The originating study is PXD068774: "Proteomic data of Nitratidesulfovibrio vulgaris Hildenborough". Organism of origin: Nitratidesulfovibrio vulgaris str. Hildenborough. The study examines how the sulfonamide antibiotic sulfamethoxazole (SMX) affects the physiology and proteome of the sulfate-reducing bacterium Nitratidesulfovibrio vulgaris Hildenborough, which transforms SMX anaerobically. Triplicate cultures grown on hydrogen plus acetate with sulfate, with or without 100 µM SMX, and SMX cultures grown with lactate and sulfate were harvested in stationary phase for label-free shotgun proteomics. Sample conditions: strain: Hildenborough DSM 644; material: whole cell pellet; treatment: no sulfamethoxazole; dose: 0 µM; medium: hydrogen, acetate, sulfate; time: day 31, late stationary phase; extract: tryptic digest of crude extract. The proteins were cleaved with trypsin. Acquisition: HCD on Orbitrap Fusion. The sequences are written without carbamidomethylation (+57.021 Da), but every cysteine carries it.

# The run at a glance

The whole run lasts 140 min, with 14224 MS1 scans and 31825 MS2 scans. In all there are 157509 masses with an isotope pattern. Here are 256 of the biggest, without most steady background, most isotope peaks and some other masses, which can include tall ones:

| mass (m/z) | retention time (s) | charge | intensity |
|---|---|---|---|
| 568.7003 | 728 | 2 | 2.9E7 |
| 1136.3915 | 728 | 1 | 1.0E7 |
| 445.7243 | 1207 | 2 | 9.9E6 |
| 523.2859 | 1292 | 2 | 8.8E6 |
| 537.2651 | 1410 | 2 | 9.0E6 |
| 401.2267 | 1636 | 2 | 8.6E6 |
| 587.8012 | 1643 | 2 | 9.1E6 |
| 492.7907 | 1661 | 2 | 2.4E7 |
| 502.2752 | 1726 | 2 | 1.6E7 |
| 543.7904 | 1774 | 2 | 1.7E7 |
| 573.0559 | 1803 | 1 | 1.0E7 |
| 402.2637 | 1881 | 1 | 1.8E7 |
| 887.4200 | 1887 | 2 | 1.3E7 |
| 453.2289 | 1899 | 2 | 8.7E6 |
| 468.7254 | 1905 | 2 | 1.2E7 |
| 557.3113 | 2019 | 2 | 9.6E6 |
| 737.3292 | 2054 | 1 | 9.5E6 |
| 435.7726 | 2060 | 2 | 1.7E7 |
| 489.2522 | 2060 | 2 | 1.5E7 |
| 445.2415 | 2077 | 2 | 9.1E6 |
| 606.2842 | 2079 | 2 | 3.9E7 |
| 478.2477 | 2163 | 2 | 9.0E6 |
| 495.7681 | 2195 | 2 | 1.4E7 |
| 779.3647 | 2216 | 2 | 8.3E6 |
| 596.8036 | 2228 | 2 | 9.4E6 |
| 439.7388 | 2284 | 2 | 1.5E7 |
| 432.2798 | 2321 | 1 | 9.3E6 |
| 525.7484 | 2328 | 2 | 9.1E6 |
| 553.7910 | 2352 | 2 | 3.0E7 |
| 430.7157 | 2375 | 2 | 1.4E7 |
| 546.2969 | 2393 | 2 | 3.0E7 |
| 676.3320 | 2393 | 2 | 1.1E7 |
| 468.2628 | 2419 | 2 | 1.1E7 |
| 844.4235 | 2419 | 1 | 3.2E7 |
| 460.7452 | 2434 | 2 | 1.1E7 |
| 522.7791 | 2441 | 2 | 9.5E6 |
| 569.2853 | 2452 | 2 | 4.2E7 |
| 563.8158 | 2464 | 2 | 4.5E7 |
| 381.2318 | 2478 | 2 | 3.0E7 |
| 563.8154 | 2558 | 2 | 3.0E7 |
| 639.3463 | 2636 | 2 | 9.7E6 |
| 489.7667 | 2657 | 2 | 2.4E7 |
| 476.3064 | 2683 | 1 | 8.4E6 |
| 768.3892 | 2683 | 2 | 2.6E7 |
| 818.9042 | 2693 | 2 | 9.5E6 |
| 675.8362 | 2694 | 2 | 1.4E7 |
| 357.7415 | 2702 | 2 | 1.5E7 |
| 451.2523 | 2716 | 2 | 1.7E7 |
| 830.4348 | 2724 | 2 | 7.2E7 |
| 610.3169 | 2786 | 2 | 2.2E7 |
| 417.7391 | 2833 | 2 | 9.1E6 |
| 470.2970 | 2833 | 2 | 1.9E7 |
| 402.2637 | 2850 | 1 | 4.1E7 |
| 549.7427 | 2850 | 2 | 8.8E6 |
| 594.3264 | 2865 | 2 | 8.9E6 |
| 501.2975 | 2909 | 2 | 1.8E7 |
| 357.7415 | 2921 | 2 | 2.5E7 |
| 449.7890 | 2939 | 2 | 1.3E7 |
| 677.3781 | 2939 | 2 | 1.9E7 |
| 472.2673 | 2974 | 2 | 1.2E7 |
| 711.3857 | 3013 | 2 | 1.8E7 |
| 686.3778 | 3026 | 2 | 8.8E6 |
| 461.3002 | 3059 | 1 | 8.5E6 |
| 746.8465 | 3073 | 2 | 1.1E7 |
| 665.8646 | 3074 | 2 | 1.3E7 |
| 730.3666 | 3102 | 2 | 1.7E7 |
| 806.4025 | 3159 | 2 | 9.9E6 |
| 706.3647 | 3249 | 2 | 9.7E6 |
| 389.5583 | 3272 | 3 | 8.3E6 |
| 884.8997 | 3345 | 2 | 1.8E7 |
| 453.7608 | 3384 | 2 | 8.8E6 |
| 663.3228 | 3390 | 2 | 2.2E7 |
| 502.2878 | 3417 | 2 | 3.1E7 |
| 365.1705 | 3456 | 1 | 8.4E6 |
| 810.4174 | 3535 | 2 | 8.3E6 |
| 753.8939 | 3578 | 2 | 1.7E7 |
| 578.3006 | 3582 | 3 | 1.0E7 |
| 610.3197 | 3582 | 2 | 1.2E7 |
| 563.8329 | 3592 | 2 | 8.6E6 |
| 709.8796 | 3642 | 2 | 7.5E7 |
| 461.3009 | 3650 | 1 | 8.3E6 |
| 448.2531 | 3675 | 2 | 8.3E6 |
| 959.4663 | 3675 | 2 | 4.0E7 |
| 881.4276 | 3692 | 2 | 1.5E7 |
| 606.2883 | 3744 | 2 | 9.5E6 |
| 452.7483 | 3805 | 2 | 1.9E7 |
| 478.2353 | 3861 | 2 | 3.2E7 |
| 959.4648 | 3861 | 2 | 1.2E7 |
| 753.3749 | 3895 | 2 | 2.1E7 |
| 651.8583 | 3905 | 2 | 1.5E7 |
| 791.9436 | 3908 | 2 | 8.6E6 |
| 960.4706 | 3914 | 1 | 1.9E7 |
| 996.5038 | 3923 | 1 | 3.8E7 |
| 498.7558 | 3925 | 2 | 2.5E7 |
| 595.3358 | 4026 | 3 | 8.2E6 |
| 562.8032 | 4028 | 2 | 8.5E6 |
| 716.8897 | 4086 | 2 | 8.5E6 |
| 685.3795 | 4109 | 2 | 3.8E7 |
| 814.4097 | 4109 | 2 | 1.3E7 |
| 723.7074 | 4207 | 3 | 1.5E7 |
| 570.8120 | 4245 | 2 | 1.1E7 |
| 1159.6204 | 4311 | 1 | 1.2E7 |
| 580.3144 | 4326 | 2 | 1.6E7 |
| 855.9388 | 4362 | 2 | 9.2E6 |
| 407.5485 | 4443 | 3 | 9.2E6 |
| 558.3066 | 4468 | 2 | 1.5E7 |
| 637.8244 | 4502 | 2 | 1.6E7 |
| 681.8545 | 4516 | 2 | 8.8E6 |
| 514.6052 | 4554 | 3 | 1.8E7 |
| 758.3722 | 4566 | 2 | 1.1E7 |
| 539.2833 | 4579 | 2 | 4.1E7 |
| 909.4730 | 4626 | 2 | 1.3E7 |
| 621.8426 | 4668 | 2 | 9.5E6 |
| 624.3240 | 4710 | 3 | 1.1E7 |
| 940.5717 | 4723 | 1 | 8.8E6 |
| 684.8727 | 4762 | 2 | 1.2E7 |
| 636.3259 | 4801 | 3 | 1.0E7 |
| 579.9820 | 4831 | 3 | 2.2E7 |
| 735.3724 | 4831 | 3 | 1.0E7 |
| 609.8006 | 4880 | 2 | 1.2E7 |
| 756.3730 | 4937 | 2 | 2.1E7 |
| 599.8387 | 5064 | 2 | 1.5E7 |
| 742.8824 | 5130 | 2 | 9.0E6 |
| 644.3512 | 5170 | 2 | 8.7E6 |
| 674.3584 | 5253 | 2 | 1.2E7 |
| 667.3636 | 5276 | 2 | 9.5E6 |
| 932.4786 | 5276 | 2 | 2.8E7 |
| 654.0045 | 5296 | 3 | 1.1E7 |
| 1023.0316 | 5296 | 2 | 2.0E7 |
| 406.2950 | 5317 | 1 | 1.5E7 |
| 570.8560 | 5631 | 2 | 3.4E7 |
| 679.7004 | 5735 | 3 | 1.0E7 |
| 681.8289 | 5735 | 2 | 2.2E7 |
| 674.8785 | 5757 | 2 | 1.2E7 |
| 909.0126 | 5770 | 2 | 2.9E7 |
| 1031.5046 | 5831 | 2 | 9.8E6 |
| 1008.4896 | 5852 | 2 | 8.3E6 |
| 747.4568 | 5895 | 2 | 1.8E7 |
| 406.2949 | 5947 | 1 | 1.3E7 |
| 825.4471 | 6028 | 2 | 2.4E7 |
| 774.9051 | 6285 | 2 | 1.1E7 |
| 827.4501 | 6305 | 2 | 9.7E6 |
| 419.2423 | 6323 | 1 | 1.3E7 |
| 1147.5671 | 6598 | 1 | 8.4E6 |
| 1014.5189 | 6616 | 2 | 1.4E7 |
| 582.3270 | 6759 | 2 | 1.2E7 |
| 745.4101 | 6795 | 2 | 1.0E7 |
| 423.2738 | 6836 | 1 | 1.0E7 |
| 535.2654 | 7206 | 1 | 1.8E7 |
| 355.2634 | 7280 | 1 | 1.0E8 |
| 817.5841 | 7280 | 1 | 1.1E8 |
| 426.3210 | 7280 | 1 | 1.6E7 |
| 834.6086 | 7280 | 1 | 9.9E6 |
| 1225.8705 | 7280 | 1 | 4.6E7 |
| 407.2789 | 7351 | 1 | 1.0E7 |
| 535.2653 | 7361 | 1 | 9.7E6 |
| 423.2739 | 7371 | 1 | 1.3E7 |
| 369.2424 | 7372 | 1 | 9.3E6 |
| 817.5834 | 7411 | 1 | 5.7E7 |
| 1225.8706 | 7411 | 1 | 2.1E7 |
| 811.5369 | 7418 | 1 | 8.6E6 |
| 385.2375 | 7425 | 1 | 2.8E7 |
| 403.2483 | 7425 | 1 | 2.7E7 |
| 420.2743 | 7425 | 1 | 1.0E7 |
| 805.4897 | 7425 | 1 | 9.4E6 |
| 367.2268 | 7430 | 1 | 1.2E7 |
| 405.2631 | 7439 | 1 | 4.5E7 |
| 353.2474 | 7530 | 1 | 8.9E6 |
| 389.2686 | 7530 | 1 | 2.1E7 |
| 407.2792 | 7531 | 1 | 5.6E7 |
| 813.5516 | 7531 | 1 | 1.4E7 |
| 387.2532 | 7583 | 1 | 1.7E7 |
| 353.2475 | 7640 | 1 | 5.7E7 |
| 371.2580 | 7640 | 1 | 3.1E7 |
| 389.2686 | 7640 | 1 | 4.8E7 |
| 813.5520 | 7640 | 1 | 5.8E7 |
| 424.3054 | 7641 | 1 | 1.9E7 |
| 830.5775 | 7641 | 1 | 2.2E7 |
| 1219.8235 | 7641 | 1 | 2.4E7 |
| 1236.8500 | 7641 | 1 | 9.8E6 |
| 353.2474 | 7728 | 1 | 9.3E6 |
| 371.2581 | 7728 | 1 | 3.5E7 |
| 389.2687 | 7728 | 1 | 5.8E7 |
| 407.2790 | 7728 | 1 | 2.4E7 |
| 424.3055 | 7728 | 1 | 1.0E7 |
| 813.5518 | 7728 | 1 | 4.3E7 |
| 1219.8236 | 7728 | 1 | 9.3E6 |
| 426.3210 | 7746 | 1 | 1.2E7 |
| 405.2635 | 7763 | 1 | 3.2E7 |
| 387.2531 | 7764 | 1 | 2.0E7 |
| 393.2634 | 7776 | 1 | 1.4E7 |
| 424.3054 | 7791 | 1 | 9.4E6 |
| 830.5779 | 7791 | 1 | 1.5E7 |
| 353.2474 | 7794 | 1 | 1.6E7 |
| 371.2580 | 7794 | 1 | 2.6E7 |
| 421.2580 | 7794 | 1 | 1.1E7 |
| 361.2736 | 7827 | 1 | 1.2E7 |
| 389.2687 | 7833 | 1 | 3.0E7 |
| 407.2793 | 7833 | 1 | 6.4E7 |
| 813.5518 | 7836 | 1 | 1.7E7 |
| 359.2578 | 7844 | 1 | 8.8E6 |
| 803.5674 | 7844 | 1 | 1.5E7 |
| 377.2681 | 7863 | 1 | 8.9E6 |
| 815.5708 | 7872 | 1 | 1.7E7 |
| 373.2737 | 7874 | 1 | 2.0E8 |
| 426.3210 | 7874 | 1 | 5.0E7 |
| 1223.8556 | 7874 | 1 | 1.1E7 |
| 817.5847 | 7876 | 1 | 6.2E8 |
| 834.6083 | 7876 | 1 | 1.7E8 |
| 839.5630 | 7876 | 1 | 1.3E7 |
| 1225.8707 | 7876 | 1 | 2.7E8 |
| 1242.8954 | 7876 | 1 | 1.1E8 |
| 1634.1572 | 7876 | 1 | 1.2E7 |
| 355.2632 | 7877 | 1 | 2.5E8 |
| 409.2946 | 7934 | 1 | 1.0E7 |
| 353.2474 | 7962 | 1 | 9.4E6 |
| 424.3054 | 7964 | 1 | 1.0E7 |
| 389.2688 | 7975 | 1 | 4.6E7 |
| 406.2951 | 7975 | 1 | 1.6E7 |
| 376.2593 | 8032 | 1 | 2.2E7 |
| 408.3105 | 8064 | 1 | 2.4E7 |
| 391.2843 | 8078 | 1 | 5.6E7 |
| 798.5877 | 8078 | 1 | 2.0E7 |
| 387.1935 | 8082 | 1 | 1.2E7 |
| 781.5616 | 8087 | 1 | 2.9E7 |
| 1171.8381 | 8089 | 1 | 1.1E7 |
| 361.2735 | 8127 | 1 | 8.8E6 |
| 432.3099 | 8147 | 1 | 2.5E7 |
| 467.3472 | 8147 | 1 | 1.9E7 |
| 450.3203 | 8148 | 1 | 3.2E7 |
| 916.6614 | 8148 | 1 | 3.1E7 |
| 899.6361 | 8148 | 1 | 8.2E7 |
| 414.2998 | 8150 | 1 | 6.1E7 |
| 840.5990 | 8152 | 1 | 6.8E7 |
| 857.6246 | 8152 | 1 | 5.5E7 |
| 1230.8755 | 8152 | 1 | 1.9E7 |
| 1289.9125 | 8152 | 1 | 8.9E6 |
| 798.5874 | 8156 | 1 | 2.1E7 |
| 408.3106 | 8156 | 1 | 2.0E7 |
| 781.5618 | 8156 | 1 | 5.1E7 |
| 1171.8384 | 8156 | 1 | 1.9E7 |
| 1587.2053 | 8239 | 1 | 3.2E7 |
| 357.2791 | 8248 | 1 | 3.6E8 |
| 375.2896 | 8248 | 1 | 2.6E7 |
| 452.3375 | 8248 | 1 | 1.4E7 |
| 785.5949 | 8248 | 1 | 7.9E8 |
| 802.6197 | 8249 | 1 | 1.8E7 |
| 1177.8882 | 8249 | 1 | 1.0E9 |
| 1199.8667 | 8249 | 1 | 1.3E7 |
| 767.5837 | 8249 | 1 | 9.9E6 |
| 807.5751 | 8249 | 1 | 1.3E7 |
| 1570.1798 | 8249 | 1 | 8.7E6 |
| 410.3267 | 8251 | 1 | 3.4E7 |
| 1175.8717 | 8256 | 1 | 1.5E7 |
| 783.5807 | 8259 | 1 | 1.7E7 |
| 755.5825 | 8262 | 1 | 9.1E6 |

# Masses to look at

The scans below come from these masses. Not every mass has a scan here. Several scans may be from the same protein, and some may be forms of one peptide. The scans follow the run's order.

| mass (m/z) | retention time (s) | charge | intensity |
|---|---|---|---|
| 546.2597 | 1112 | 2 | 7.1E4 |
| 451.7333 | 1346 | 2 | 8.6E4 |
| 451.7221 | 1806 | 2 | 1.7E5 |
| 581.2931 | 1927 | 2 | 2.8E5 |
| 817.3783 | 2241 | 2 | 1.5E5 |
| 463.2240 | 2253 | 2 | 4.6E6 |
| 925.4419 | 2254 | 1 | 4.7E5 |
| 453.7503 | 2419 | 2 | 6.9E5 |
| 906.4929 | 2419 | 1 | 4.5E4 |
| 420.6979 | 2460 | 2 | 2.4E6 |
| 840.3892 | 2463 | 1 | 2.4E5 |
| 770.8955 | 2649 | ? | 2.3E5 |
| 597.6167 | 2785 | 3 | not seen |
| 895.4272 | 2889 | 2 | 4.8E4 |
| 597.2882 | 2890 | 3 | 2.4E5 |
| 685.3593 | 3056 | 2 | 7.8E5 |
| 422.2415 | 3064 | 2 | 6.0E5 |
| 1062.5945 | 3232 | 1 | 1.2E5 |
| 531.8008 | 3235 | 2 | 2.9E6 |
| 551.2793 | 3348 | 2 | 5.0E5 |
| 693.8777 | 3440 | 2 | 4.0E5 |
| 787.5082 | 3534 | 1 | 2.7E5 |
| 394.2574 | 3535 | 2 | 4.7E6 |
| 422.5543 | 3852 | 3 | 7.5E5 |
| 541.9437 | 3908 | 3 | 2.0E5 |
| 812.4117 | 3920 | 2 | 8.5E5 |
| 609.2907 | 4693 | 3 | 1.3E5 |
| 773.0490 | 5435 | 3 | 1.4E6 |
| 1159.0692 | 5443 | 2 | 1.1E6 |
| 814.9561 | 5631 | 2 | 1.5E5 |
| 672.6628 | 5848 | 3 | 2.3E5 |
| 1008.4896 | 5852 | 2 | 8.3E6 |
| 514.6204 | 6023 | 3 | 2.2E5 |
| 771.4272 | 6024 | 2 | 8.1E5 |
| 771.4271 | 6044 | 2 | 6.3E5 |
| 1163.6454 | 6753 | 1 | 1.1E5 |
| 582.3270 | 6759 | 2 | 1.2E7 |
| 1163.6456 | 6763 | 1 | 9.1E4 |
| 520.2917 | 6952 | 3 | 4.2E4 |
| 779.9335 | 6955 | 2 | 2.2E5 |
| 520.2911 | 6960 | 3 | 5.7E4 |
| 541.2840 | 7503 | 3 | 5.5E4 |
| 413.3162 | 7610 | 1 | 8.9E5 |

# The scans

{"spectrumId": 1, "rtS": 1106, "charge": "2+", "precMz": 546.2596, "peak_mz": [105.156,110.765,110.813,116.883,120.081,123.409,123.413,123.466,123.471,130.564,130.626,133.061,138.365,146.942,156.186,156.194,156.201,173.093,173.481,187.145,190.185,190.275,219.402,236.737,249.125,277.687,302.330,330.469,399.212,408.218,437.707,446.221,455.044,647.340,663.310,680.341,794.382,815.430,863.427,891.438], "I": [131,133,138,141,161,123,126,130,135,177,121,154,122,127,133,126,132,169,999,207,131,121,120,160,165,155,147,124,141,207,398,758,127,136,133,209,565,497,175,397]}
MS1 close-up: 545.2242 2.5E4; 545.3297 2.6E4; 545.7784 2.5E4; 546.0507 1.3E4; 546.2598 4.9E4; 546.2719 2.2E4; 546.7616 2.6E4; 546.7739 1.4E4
Explained peaks:
133.06  y1
173.09  a2
437.71  y7-NH3++
446.22  y7++
663.31  y5-NH3
680.34  y5
794.38  y6
891.44  y7
Interpretation: EAPNYRVEN [0.98]

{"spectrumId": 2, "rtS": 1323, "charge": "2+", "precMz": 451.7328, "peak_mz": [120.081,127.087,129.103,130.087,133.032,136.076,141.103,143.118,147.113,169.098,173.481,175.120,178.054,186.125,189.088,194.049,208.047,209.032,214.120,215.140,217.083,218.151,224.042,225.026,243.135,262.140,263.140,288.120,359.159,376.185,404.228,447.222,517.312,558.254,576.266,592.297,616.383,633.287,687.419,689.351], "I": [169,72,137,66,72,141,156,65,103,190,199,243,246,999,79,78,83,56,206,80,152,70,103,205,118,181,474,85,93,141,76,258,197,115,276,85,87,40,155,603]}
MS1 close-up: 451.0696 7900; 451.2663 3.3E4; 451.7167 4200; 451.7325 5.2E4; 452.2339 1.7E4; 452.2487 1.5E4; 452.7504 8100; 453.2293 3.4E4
Explained peaks:
129.10  y1-H2O
130.09  y1-NH3
147.11  y1
186.13  a2
214.12  b2
215.14  int(LE-CO)
243.14  int(LE)
262.14  y2
359.16  y3-NH3
376.19  y3
447.22  y4
558.25  y5-H2O
576.27  y5
689.35  y6
Interpretation: NVLEANDK [0.99]

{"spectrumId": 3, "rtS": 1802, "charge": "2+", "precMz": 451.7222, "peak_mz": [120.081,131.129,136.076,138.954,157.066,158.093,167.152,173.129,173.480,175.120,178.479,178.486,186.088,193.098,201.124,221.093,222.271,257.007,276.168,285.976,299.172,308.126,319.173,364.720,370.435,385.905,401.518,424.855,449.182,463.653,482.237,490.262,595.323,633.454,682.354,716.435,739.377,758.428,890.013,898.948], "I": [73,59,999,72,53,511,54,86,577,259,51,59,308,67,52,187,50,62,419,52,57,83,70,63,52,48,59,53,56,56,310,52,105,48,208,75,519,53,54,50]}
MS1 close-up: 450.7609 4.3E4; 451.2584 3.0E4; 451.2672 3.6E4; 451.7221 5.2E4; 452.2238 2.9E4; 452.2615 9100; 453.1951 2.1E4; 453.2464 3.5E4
Explained peaks:
136.08  imm Y
158.09  y1-NH3
173.13  int(SL-CO)
175.12  y1
193.10  a2
201.12  int(SL)
221.09  b2
308.13  b3
319.17  y3
482.24  y4
595.32  y5
682.35  y6
739.38  y7
Interpretation: YGSLYGSR [0.99]

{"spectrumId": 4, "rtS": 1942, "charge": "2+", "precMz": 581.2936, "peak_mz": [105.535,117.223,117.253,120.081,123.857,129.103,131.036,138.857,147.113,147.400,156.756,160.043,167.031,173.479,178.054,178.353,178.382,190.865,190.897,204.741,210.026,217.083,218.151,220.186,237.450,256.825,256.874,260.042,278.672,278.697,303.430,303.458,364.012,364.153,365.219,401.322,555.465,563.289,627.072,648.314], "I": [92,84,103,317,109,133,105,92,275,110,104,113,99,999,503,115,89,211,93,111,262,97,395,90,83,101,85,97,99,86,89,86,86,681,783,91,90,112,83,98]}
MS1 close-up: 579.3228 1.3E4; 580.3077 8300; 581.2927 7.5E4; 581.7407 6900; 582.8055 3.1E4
Explained peaks: -
Interpretation: unidentified

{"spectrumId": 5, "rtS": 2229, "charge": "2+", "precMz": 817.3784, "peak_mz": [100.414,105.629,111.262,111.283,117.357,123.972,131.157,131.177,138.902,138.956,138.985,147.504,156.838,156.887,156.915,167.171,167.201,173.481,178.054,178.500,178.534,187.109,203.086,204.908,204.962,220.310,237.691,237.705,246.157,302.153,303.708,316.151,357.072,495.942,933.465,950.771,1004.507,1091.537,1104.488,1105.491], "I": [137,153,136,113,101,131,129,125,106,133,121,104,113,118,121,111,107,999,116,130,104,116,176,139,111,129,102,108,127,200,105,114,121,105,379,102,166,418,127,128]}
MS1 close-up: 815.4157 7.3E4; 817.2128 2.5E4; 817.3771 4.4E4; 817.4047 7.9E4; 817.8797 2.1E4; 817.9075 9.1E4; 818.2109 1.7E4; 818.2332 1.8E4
Explained peaks:
203.09  b2
246.16  y2
302.15  b3
1104.49  y10
1105.49  y10 isotope
Interpretation: MAVVEGDLQTDNDAR [0.90]

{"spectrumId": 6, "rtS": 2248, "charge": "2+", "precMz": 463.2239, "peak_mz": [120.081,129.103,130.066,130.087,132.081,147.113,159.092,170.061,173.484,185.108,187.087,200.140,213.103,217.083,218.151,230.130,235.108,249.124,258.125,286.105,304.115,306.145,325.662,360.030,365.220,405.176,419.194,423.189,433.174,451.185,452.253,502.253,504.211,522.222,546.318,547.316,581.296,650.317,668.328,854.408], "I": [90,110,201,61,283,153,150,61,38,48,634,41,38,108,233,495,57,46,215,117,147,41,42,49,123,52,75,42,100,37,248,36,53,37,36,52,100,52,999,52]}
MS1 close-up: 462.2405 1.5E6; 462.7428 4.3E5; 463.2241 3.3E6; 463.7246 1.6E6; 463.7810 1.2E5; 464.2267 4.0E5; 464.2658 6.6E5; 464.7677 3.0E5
Explained peaks:
120.08  imm F
129.10  y1-H2O
130.09  y1-NH3
147.11  y1
159.09  imm W
200.14  y2-H2O
217.08  int(SE)
218.15  y2
230.13  a2
235.11  int(SF)
258.13  b2
286.11  int(SES-H2O)
304.12  int(SES)
306.15  int(SFA)
325.66  y6-H2O++
365.22  y3
419.19  y7-NH3++
451.19  int(SESF)
452.25  y4
581.30  y5
650.32  y6-H2O
668.33  y6
854.41  y7
Interpretation: AWSESFAK [0.99]

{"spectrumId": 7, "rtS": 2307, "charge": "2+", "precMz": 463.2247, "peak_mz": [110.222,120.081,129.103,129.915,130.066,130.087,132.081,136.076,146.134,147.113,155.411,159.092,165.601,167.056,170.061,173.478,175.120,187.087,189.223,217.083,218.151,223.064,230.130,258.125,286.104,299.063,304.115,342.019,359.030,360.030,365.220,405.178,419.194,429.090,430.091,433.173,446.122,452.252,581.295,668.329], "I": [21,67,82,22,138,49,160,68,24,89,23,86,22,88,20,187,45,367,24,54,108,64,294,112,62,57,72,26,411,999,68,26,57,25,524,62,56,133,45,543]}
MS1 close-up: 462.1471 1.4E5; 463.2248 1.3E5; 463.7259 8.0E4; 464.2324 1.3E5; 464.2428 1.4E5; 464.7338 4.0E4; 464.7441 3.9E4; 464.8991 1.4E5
The same precursor as scan 6. The peaks in common include scan 6's b2, y1, y2, y3, y4, y5 and y6.
Explained peaks:
120.08  imm F
129.10  y1-H2O
130.09  y1-NH3
147.11  y1
159.09  imm W
218.15  y2
230.13  a2
258.13  b2
286.10  int(SES-H2O)
304.12  int(SES)
365.22  y3
419.19  y7-NH3++
452.25  y4
581.30  y5
668.33  y6
Interpretation: AWSESFAK [0.99]

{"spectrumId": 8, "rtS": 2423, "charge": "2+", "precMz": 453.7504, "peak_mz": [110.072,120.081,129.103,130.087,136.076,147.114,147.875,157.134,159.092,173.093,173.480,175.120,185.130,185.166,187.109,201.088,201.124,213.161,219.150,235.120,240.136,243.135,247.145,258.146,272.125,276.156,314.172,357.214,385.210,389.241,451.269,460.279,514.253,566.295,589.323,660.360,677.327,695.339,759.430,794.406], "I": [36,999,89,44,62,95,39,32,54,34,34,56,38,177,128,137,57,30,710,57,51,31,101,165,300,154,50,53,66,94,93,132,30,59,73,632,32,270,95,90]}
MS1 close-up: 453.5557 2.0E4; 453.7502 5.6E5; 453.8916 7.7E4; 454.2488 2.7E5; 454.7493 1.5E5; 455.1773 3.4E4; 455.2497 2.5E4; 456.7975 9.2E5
Explained peaks:
120.08  imm F
129.10  y1-H2O
130.09  y1-NH3
147.11  y1
157.13  int(AL-CO)
173.09  int(AE-CO)
185.13  int(AL)
201.09  int(AE)
219.15  a2
243.14  int(LE)
247.15  b2
258.15  y2-H2O
272.13  int(AEA)
276.16  y2
314.17  int(EAL)
385.21  int(AEAL)
389.24  y3
460.28  y4
589.32  y5
660.36  y6
759.43  y7
Interpretation: FVAEALEK [0.99]
Apparently also in the isolation window: LVEDYLR [z=2] - y1 175.12, b2 213.16, y3 451.27, y4 566.30, y5 695.34, y6 794.41

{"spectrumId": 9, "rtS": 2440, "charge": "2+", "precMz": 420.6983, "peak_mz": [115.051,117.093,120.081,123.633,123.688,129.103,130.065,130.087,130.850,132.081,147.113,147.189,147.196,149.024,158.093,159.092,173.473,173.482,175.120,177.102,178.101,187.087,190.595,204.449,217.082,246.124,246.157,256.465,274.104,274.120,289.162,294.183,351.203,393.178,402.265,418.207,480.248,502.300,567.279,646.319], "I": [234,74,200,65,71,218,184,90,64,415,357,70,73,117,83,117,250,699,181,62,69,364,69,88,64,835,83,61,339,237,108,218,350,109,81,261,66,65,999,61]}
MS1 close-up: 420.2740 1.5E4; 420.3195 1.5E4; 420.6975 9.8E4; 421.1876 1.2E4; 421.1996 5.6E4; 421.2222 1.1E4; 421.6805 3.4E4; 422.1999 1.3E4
Explained peaks:
120.08  imm F
129.10  y1-H2O
130.09  y1-NH3
147.11  y1
159.09  imm W
217.08  int(SE)
246.12  a2
274.10  int(SEG)
274.12  b2
294.18  y2
351.20  y3
480.25  y4
567.28  y5
Interpretation: SWSEGFK [0.99]

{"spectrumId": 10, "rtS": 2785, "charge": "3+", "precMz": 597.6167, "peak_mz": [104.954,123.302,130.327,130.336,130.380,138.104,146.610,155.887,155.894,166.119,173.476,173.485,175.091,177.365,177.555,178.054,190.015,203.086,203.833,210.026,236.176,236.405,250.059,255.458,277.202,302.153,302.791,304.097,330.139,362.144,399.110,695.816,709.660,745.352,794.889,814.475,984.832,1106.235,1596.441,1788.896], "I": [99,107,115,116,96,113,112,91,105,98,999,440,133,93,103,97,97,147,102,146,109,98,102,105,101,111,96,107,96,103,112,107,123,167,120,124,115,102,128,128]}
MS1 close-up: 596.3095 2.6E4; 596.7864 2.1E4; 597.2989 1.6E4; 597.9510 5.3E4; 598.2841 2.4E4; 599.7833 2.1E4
Explained peaks:
175.09  a2
203.09  b2
302.15  b3
695.82  y12++
745.35  y13++
794.89  y14++
Interpretation: MAVVEGDLQTDN(deam)DARR [0.45] / MAVVEGDLQ(deam)TDNDARR [0.10]
Same sequence; the site is what is uncertain.

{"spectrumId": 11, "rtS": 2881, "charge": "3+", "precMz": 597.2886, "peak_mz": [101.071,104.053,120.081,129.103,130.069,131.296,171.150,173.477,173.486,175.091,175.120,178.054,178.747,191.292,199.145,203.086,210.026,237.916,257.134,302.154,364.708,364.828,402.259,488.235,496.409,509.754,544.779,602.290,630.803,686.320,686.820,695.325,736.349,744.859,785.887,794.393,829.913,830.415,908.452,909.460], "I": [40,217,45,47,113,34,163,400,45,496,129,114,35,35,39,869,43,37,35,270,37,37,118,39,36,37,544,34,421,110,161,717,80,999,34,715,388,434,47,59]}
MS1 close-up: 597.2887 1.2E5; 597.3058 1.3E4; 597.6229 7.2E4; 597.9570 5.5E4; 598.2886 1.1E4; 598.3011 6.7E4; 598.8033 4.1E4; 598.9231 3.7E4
Compared with scan 5, this peptide measures about 156.10 Da heavier. Recurring here: scan 5's b2 and b3. Moved by the same mass: that scan's y2 to 402.26 (y3 here).
Explained peaks:
101.07  imm Q
104.05  imm M
171.15  int(VV-CO)
175.09  a2
175.12  y1
199.15  int(VV)
203.09  b2
302.15  b3
402.26  y3
488.24  y8++
544.78  y9++
602.29  y10++
630.80  y11++
686.32  y12-H2O++
686.82  y12-H2O++ isotope
695.33  y12++
736.35  y13-NH3++
744.86  y13++
785.89  y14-NH3++
794.39  y14++
829.91  y15++
830.42  y15++ isotope
Interpretation: MAVVEGDLQTDNDARR [0.99]

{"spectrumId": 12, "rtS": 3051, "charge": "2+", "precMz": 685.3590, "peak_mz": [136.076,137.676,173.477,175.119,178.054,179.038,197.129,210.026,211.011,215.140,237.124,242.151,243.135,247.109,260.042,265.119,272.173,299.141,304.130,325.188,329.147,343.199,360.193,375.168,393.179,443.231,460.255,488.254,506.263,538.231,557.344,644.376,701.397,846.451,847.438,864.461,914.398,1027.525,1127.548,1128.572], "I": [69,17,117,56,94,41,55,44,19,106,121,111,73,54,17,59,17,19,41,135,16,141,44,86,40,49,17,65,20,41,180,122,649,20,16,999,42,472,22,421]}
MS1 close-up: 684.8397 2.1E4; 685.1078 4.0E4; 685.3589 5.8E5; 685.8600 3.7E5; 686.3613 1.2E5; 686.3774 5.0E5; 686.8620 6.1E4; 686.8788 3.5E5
Explained peaks:
136.08  imm Y
175.12  y1
197.13  int(IT-H2O)
215.14  int(IT)
237.12  int(TY-CO)
242.15  b3
247.11  int(TY-H2O)
265.12  int(TY)
325.19  b4-H2O
343.20  b4
488.25  b5-H2O
506.26  b5
557.34  y5
644.38  y6
701.40  y7
846.45  y8-H2O
847.44  y8-NH3
864.46  y8
1027.53  y9
1128.57  y10
Interpretation: GAITYYGSPTALR [0.99]

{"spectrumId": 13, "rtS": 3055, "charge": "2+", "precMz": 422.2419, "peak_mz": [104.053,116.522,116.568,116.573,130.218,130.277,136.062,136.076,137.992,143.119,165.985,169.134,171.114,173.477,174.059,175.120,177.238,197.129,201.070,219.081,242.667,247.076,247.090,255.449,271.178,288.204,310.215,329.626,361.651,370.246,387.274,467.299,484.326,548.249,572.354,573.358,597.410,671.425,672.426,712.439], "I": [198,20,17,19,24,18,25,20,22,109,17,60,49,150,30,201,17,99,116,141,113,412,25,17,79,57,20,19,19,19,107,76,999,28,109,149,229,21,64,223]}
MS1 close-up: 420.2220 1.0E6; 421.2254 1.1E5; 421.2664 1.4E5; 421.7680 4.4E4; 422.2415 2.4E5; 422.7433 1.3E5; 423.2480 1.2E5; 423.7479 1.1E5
Explained peaks:
104.05  imm M
169.13  int(PV-CO)
175.12  y1
197.13  int(PV)
219.08  a2
242.67  y4++
247.08  b2
271.18  y2-NH3
288.20  y2
310.22  int(IPV)
370.25  y3-NH3
387.27  y3
467.30  y4-NH3
484.33  y4
597.41  y5
712.44  y6
Interpretation: MDIPVIR [0.99]

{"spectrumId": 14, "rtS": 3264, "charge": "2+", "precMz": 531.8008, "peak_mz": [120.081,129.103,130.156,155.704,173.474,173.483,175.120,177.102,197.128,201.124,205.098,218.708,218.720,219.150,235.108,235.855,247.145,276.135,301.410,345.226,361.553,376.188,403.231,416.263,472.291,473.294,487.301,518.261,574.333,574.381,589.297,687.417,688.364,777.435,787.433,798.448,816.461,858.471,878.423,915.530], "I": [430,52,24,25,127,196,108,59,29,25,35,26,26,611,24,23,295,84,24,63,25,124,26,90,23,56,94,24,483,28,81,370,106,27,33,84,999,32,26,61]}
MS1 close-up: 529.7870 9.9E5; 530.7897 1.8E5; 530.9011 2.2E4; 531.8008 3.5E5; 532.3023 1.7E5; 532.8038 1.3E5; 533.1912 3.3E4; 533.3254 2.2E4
Explained peaks:
120.08  imm F
175.12  y1
201.12  int(IS)
219.15  a2
247.15  b2
345.23  y3
376.19  b3
416.26  y4
487.30  y5
574.33  y6
687.42  y7
798.45  y8-H2O
816.46  y8
915.53  y9
Interpretation: FVEISAAGLR [0.99]

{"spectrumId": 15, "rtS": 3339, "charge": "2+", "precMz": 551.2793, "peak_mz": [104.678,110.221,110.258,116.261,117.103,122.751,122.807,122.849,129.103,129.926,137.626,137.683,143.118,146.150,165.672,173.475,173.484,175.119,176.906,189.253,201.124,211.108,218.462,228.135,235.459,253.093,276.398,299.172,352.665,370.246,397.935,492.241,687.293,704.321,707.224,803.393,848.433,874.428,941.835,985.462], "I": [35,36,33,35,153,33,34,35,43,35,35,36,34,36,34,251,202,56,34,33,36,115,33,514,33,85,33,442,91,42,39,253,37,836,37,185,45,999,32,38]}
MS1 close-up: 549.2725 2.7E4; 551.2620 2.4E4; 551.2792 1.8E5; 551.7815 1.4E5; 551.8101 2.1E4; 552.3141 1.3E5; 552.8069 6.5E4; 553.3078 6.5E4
Explained peaks:
175.12  y1
211.11  b2-NH3
228.14  b2
299.17  b3
352.67  y5++
492.24  y3
687.29  y5-NH3
704.32  y5
803.39  y6
874.43  y7
985.46  y8-NH3
Interpretation: VQAVPDMWR [0.99]

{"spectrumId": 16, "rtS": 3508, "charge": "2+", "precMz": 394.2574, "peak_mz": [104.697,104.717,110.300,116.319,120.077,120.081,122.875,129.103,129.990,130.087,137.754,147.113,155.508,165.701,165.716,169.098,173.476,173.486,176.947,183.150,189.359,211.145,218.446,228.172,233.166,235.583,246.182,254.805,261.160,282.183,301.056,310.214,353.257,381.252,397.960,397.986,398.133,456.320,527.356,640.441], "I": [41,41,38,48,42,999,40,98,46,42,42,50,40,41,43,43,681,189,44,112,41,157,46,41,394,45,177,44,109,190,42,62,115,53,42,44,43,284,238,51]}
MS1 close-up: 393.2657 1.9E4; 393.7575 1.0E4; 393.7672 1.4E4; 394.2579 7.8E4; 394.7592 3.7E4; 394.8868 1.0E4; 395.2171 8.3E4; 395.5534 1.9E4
Explained peaks:
120.08  imm F
129.10  y1-H2O
130.09  y1-NH3
147.11  y1
169.10  int(AP)
183.15  int(PL-CO)
211.15  int(PL)
228.17  y2-H2O
233.17  a2
246.18  y2
261.16  b2
282.18  int(LAP)
310.21  int(PLV)
381.25  int(APLV)
456.32  y4
527.36  y5
640.44  y6
Interpretation: FLAPLVK [0.99]

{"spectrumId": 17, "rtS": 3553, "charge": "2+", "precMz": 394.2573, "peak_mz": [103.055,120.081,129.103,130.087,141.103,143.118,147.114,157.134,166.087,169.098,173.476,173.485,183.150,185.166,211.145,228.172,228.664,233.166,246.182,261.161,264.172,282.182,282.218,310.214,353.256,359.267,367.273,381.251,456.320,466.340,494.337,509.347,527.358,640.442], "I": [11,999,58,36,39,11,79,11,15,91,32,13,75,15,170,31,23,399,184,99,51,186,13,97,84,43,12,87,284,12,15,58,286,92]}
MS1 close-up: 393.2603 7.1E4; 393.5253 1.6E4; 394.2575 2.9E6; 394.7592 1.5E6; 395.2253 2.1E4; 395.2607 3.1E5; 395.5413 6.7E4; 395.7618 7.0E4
The same precursor as scan 16. The peaks in common include that scan's b2, y1, y2, y4, y5 and y6.
Explained peaks:
120.08  imm F
129.10  y1-H2O
130.09  y1-NH3
141.10  int(AP-CO)
147.11  y1
169.10  int(AP)
183.15  int(PL-CO)
211.15  int(PL)
228.17  y2-H2O
228.66  y4++
233.17  a2
246.18  y2
261.16  b2
282.18  int(LAP)
310.21  int(PLV)
359.27  y3
381.25  int(APLV)
456.32  y4
527.36  y5
640.44  y6
Interpretation: FLAPLVK [0.99]

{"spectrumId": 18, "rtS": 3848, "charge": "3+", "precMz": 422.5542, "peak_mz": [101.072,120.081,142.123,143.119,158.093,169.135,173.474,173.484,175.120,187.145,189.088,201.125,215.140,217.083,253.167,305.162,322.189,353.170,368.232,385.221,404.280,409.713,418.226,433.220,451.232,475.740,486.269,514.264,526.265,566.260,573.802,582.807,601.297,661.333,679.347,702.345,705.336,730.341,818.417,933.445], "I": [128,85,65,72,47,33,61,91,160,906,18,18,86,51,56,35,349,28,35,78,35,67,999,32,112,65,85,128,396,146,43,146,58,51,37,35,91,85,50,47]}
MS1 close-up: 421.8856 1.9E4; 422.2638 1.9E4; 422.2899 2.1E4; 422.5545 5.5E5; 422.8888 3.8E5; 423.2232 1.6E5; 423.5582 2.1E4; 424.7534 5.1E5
Explained peaks:
120.08  imm F
158.09  y1-NH3
175.12  y1
187.15  a2
189.09  int(TD-CO)
215.14  b2
217.08  int(TD)
305.16  y2-NH3
322.19  y2
353.17  y5-NH3++
385.22  int(DLR)
409.71  y6-NH3++
418.23  y6++
433.22  y3-H2O
451.23  y3
475.74  y7++
486.27  int(TDLR)
514.26  int(LRDE)
526.27  y8++
566.26  y4
573.80  y9-H2O++
582.81  y9++
705.34  y5-NH3
818.42  y6-NH3
933.45  y7-NH3
Interpretation: TLTDLRDEFR [0.99]

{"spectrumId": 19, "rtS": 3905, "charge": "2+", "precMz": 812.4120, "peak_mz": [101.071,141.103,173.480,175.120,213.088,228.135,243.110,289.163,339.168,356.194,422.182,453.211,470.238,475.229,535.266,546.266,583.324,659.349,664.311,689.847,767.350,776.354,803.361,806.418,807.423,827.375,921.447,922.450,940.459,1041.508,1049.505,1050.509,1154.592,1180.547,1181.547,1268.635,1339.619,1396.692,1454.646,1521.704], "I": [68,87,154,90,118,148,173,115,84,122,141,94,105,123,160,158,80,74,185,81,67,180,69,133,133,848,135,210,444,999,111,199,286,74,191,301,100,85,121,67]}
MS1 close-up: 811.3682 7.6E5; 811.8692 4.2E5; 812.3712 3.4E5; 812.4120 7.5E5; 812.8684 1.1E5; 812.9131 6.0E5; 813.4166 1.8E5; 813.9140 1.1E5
Explained peaks:
101.07  imm Q
175.12  y1
228.14  b2
243.11  int(NQ)
339.17  b3-NH3
356.19  b3
422.18  y3
453.21  b4-NH3
470.24  b4
535.27  y4
583.32  b5
664.31  y5
689.85  y11-H2O++
827.38  y6
922.45  y7-H2O
940.46  y7
1041.51  y8
1154.59  y9
1268.64  y10
1396.69  y11
Interpretation: LNQNLTIYELSCR [0.99]
Apparently also in the isolation window: APDGTMQDFLAGENR [z=2] - y2 289.16, y4 475.23, y5 546.27, y6 659.35, y7 806.42, y8 921.45, y9 1049.51, y10 1180.55

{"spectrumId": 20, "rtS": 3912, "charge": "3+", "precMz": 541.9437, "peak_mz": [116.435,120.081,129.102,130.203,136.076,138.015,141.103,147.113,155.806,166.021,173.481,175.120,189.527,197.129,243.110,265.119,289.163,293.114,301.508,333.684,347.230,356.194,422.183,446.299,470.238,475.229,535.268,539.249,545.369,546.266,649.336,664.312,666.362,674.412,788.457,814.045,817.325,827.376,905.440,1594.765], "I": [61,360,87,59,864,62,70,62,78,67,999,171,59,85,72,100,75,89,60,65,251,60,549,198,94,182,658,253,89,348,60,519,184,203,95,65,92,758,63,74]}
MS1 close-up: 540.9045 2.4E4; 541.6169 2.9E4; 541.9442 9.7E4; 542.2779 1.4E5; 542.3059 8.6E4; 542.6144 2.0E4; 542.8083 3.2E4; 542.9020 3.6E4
Same neutral mass as scan 19, in a different charge state and at about the same time. Shared peaks include that scan's b3, b4, y1, y3, y4, y5 and y6.
Explained peaks:
136.08  imm Y
175.12  y1
243.11  int(NQ)
265.12  int(YE-CO)
293.11  int(YE)
356.19  b3
422.18  y3
470.24  b4
535.27  y4
664.31  y5
666.36  b6-H2O
827.38  y6
Interpretation: LNQNLTIYELSCR [0.99]

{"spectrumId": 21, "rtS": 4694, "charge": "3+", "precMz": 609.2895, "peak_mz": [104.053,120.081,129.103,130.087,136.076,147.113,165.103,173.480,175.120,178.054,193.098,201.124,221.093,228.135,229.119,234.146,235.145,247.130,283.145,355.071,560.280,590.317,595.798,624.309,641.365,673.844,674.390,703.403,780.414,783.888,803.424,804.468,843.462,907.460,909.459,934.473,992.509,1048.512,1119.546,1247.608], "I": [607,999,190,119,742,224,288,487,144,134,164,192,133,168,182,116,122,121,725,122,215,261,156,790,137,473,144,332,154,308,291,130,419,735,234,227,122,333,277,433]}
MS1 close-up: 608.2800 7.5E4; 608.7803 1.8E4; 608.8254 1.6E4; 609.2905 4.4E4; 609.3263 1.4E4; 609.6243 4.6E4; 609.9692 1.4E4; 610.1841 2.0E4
Explained peaks:
104.05  imm M
129.10  y1-H2O
130.09  y1-NH3
136.08  imm Y
147.11  y1
193.10  int(GY-CO)
221.09  int(GY)
228.14  int(VGA)
560.28  y9++
595.80  y10++
624.31  y11++
673.84  y12++
674.39  y5
783.89  y14++
803.42  y6
934.47  y7
1048.51  y8
1119.55  y9
1247.61  y11
Interpretation: AGMGYVGAANMEELREK [0.99]

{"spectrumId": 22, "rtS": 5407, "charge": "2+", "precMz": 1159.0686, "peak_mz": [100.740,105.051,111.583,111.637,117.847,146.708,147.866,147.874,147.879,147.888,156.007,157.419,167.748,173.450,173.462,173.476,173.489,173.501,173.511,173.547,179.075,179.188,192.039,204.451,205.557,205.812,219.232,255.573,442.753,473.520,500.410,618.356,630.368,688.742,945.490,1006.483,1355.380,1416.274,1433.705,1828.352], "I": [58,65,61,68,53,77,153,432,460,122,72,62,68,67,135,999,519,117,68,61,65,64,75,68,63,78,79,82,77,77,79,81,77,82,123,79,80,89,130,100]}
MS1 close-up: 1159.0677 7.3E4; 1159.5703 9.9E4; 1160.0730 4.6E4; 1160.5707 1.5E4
Explained peaks:
630.37  y6
945.49  y9
1433.71  y13
Interpretation: GSGVADVALNPNNYPSMPLAMAK [0.60]

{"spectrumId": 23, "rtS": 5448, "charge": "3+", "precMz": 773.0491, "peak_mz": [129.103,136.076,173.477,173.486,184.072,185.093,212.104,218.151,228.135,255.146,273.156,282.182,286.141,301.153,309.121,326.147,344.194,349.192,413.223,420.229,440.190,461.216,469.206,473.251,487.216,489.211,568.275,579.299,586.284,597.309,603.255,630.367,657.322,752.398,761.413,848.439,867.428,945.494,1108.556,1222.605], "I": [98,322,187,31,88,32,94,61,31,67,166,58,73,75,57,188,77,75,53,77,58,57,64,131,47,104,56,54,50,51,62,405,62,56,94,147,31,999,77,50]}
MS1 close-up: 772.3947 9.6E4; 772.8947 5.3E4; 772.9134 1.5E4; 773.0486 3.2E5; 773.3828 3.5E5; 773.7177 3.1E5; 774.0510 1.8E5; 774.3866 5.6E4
Explained peaks:
129.10  y1-H2O
136.08  imm Y
184.07  b3-H2O
185.09  int(PS)
212.10  int(NP)
218.15  y2
228.14  int(LN)
273.16  a4
282.18  int(PLA)
286.14  int(VAD)
301.15  b4
326.15  int(NPN)
349.19  y3
413.22  int(MPLA)
420.23  y4
440.19  int(NPNN)
469.21  b6-H2O
473.25  y9++
487.22  b6
489.21  int(PNNY)
568.28  b7-H2O
586.28  b7
597.31  int(PSMPLA)
630.37  y6
657.32  b8
752.40  b9-H2O
761.41  y7
848.44  y8
867.43  b10-NH3
945.49  y9
1108.56  y10
1222.61  y11
Interpretation: GSGVADVALNPNNYPSMPLAMAK [0.99]

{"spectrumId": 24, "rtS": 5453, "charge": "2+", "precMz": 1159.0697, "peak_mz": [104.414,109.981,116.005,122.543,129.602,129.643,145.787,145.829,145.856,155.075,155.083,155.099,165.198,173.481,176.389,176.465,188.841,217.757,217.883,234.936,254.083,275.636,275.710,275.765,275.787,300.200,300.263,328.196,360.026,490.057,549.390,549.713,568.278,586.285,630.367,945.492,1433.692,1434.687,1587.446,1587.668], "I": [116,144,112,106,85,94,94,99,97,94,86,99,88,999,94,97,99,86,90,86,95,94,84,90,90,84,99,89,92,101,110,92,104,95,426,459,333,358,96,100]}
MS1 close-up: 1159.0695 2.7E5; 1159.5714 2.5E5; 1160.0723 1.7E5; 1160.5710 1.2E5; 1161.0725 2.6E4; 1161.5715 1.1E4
The same neutral mass as scan 23, in a different charge state and at about the same time. Recurring here: scan 23's b7, y6 and y9.
Explained peaks:
568.28  b7-H2O
586.29  b7
630.37  y6
945.49  y9
1433.69  y13
1434.69  y13 isotope
Interpretation: GSGVADVALNPNNYPSMPLAMAK [0.60]

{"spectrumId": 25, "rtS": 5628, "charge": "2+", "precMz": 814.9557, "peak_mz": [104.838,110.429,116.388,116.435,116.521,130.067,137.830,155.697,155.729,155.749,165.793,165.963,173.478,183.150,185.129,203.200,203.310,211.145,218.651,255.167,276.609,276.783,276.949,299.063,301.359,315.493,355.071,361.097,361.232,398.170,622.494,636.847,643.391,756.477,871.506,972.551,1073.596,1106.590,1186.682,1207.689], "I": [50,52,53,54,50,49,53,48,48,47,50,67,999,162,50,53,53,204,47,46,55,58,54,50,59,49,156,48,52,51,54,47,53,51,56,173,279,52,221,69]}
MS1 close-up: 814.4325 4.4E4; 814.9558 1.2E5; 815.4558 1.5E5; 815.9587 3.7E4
Explained peaks:
643.39  y6
756.48  y7
871.51  y8
972.55  y9
1073.60  y10
1186.68  y11
Interpretation: MTPILTTDLGQGILR [0.90]

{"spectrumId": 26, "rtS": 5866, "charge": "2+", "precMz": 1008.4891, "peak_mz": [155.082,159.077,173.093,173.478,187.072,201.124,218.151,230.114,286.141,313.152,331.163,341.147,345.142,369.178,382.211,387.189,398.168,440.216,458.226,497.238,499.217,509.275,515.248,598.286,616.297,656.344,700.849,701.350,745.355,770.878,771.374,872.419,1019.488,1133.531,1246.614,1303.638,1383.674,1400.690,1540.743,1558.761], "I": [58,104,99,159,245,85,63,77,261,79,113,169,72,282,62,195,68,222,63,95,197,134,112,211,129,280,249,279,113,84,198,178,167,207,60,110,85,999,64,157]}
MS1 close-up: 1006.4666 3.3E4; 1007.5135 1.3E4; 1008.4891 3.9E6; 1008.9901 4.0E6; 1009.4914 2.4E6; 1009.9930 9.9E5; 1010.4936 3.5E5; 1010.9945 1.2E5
Explained peaks:
155.08  int(PG)
159.08  a2
173.09  int(TA)
187.07  b2
201.12  y2-NH3
218.15  y2
230.11  int(TAG)
286.14  b3
313.15  int(GTPG)
331.16  int(TAGT)
369.18  b4-H2O
382.21  int(PGLN)
387.19  b4
440.22  b5-H2O
458.23  b5
497.24  b6-H2O
509.28  y5
515.25  b6
598.29  b7-H2O
616.30  b7
656.34  y6
700.85  y13++
701.35  y13++ isotope
770.88  y15-H2O++
771.37  y7
872.42  y8
1019.49  y9
1133.53  y10
1246.61  y11
1303.64  y12
1383.67  y13-NH3
1400.69  y13
1540.74  y15-H2O
1558.76  y15
Interpretation: DAVTAGTPGLNFTDFGSFAK [0.99]

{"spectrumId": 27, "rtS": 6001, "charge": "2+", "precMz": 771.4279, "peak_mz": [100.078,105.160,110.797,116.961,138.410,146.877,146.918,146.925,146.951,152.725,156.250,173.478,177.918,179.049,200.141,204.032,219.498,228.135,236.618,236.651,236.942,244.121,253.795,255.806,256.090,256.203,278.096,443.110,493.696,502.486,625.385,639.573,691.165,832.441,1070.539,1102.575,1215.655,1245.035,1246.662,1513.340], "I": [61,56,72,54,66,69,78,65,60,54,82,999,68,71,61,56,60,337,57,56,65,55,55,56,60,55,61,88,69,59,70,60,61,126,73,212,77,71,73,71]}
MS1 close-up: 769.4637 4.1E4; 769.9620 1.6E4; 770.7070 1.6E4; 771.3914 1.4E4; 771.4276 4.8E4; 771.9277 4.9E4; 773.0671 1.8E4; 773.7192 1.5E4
Explained peaks:
200.14  a2
228.14  b2
832.44  y7
1102.58  y10
1215.66  y11
Interpretation: INVLGNVIALEACR [0.90]

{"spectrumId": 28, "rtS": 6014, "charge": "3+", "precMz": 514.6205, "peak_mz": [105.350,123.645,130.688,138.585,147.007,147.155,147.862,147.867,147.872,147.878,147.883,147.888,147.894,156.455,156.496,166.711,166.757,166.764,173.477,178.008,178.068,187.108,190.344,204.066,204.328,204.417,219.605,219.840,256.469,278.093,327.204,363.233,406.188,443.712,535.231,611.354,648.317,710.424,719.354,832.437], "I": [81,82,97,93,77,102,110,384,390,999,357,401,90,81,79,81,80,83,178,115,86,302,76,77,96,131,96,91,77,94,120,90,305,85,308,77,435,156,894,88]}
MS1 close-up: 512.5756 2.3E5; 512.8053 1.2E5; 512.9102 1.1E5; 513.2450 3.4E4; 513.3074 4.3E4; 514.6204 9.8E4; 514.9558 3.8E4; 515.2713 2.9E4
Explained peaks:
327.20  b3
406.19  y3
535.23  y4
611.35  b6
648.32  y5
710.42  b7
719.35  y6
832.44  y7
Interpretation: INVLGNVIALEACR [0.99]

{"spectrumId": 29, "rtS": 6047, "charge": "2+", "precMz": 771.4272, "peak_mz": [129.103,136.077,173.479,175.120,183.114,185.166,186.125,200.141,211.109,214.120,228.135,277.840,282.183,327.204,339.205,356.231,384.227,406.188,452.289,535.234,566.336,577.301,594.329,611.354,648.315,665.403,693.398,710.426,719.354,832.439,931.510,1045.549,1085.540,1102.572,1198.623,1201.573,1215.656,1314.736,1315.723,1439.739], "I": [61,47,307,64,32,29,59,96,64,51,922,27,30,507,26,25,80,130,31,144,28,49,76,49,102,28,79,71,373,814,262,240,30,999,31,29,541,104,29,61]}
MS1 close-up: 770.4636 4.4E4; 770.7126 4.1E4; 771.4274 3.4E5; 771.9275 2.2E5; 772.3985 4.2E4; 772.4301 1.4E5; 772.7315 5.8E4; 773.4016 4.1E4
The same neutral mass as scan 28, at another charge. Recurring here: scan 28's b3, b6, b7, y3, y4, y5, y6 and y7.
Explained peaks:
175.12  y1
186.13  int(NV-CO)
200.14  a2
211.11  b2-NH3
214.12  int(NV)
228.14  b2
327.20  b3
384.23  int(NVLG)
406.19  y3
535.23  y4
594.33  b6-NH3
611.35  b6
648.32  y5
693.40  b7-NH3
710.43  b7
719.35  y6
832.44  y7
931.51  y8
1045.55  y9
1085.54  y10-NH3
1102.57  y10
1198.62  y11-NH3
1215.66  y11
1314.74  y12
Interpretation: INVLGNVIALEACR [0.99]

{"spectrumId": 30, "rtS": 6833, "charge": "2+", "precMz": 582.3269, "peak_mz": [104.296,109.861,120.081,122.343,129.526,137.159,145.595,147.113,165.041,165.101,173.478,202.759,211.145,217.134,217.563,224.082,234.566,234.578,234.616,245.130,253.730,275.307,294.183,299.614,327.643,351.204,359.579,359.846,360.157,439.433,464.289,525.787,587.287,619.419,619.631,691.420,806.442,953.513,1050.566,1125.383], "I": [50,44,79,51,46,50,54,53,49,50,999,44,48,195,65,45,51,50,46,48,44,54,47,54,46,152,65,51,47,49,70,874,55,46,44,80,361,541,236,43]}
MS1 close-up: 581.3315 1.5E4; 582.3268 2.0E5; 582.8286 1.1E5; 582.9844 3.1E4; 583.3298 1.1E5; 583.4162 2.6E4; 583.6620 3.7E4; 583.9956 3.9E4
Explained peaks:
120.08  imm F
147.11  y1
211.15  b2
217.13  int(PF-CO)
245.13  int(PF)
294.18  y2
351.20  y3
360.16  int(PFD)
464.29  y4
525.79  y9++
587.29  b5
691.42  y6
806.44  y7
953.51  y8
1050.57  y9
Interpretation: IPFDNILGFK [0.99]

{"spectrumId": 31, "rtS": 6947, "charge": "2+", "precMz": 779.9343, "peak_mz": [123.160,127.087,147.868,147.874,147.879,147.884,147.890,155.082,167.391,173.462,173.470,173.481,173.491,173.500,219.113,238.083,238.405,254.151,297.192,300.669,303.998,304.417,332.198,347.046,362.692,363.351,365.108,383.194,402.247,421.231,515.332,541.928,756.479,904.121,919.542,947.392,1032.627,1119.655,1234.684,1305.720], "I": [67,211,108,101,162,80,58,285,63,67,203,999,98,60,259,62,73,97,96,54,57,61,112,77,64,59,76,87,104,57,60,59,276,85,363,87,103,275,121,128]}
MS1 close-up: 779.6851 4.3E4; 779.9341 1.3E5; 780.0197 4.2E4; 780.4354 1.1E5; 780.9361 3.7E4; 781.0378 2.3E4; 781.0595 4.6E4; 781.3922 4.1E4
Explained peaks:
127.09  a2
155.08  b2
254.15  b3
383.19  int(PVAD)
402.25  y4
515.33  y5
756.48  y7
919.54  y8
1032.63  y9
1119.66  y10
1234.68  y11
1305.72  y12
Interpretation: GPVADSLYQLIGGLR [0.99]

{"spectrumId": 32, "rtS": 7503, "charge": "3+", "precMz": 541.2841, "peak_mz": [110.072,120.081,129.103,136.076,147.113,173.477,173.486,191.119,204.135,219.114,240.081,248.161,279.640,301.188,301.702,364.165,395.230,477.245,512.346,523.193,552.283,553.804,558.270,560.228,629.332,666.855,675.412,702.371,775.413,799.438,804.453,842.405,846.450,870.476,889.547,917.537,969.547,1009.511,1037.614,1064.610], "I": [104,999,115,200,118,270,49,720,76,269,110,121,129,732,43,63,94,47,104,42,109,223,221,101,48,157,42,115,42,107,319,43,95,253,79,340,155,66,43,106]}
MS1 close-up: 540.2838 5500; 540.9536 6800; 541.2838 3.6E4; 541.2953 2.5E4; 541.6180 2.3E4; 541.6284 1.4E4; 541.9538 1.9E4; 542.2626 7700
Explained peaks:
110.07  imm H
120.08  imm F
129.10  y1-H2O
136.08  imm Y
147.11  y1
191.12  a2
219.11  b2
248.16  y2
364.17  int(PEH)
395.23  y3
553.80  y10++
629.33  y5
666.86  y12++
702.37  y13++
799.44  y7
870.48  y8
969.55  y9
Interpretation: AFAPEHVAGLAYFTK [0.99]

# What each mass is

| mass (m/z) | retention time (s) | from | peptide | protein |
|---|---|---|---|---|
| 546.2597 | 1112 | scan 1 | EAPNYRVEN | guaB |
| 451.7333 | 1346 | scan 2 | NVLEANDK | hypB |
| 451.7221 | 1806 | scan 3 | YGSLYGSR | NAD-dependent epimerase/dehydratase family protein (Q72F72) |
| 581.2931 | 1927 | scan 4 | unassigned | - |
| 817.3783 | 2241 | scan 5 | MAVVEGDLQTDNDAR | hypB |
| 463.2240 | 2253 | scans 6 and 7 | AWSESFAK | L-lactate permease (Q726T0) |
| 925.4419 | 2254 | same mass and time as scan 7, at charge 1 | AWSESFAK | L-lactate permease (Q726T0) |
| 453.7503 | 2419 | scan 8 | FVAEALEK | NAD-dependent epimerase/dehydratase family protein (Q72F72) |
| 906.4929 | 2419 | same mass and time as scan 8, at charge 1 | FVAEALEK | NAD-dependent epimerase/dehydratase family protein (Q72F72) |
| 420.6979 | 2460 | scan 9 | SWSEGFK | L-lactate permease (Q726T0) |
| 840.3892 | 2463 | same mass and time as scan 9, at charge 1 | SWSEGFK | L-lactate permease (Q726T0) |
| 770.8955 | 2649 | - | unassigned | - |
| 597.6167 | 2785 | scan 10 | MAVVEGDLQTDN(deam)DARR (only a guess) | hypB, if the peptide is right |
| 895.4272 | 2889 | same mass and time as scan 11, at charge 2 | MAVVEGDLQTDNDARR | hypB |
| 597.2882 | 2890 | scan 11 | MAVVEGDLQTDNDARR | hypB |
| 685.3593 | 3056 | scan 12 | GAITYYGSPTALR | NAD-dependent epimerase/dehydratase family protein (Q72F72) |
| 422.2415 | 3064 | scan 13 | MDIPVIR | hypB |
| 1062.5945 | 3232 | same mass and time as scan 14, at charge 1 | FVEISAAGLR | guaB |
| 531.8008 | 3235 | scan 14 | FVEISAAGLR | guaB |
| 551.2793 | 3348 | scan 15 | VQAVPDMWR | Membrane protein, putative (Q72BV0) |
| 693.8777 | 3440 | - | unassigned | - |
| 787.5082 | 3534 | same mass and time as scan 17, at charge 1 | FLAPLVK | L-lactate permease (Q726T0) |
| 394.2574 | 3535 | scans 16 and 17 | FLAPLVK | L-lactate permease (Q726T0) |
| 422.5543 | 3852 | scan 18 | TLTDLRDEFR | hypB |
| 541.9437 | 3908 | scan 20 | LNQNLTIYELSCR | hypB |
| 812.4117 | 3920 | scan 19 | LNQNLTIYELSCR | hypB |
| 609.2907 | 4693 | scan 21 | AGMGYVGAANMEELREK | guaB |
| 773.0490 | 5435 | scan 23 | GSGVADVALNPNNYPSMPLAMAK | L-lactate permease (Q726T0) |
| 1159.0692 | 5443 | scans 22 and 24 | GSGVADVALNPNNYPSMPLAMAK (uncertain) | L-lactate permease (Q726T0), if the peptide is right |
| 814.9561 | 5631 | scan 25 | MTPILTTDLGQGILR | NAD-dependent epimerase/dehydratase family protein (Q72F72) |
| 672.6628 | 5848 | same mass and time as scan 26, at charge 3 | DAVTAGTPGLNFTDFGSFAK | L-lactate permease (Q726T0) |
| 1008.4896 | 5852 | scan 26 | DAVTAGTPGLNFTDFGSFAK | L-lactate permease (Q726T0) |
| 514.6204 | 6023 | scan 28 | INVLGNVIALEACR | NAD-dependent epimerase/dehydratase family protein (Q72F72) |
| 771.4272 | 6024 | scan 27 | INVLGNVIALEACR | NAD-dependent epimerase/dehydratase family protein (Q72F72) |
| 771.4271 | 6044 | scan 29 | INVLGNVIALEACR | NAD-dependent epimerase/dehydratase family protein (Q72F72) |
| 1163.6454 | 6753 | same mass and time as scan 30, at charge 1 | IPFDNILGFK | L-lactate permease (Q726T0) |
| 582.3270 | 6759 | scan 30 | IPFDNILGFK | L-lactate permease (Q726T0) |
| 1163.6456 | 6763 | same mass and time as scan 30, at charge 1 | IPFDNILGFK | L-lactate permease (Q726T0) |
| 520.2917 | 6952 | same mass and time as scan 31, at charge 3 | GPVADSLYQLIGGLR | guaB |
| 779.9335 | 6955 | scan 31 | GPVADSLYQLIGGLR | guaB |
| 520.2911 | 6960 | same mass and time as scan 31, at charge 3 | GPVADSLYQLIGGLR | guaB |
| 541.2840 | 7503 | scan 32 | AFAPEHVAGLAYFTK | Membrane protein, putative (Q72BV0) |
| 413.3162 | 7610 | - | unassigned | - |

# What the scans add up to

- Scans 1, 14, 21 and 31: 4 peptides of Inosine-5'-monophosphate dehydrogenase (guaB, Q72D85). These scans cover residues 422-453, 456-465 and 477-485 of its 485 residues.
- Scans 2, 5, 11, 13, 18, 19 and 20: 6 peptides of Hydrogenase accessory protein HypB (hypB, Q729M1). These scans cover residues 1-15, 49-74 and 185-197 of its 224 residues. Scan 10 may belong here too.
- Scans 3, 8, 12, 25, 27, 28 and 29: 5 peptides of NAD-dependent epimerase/dehydratase family protein (DVU_0342, Q72F72). These scans cover residues 87-100, 150-157, 167-187 and 265-279 of its 304 residues.
- Scans 6, 7, 9, 16, 17, 23, 26 and 30: 6 peptides of L-lactate permease (DVU_3026, Q726T0). These scans cover residues 171-197, 231-237, 355-364, 402-409 and 429-451 of its 570 residues. Scans 22 and 24 may belong here too.
- Scans 15 and 32: 2 peptides of Membrane protein, putative (DVU_1534, Q72BV0). These scans cover residues 47-61 and 92-100 of its 170 residues.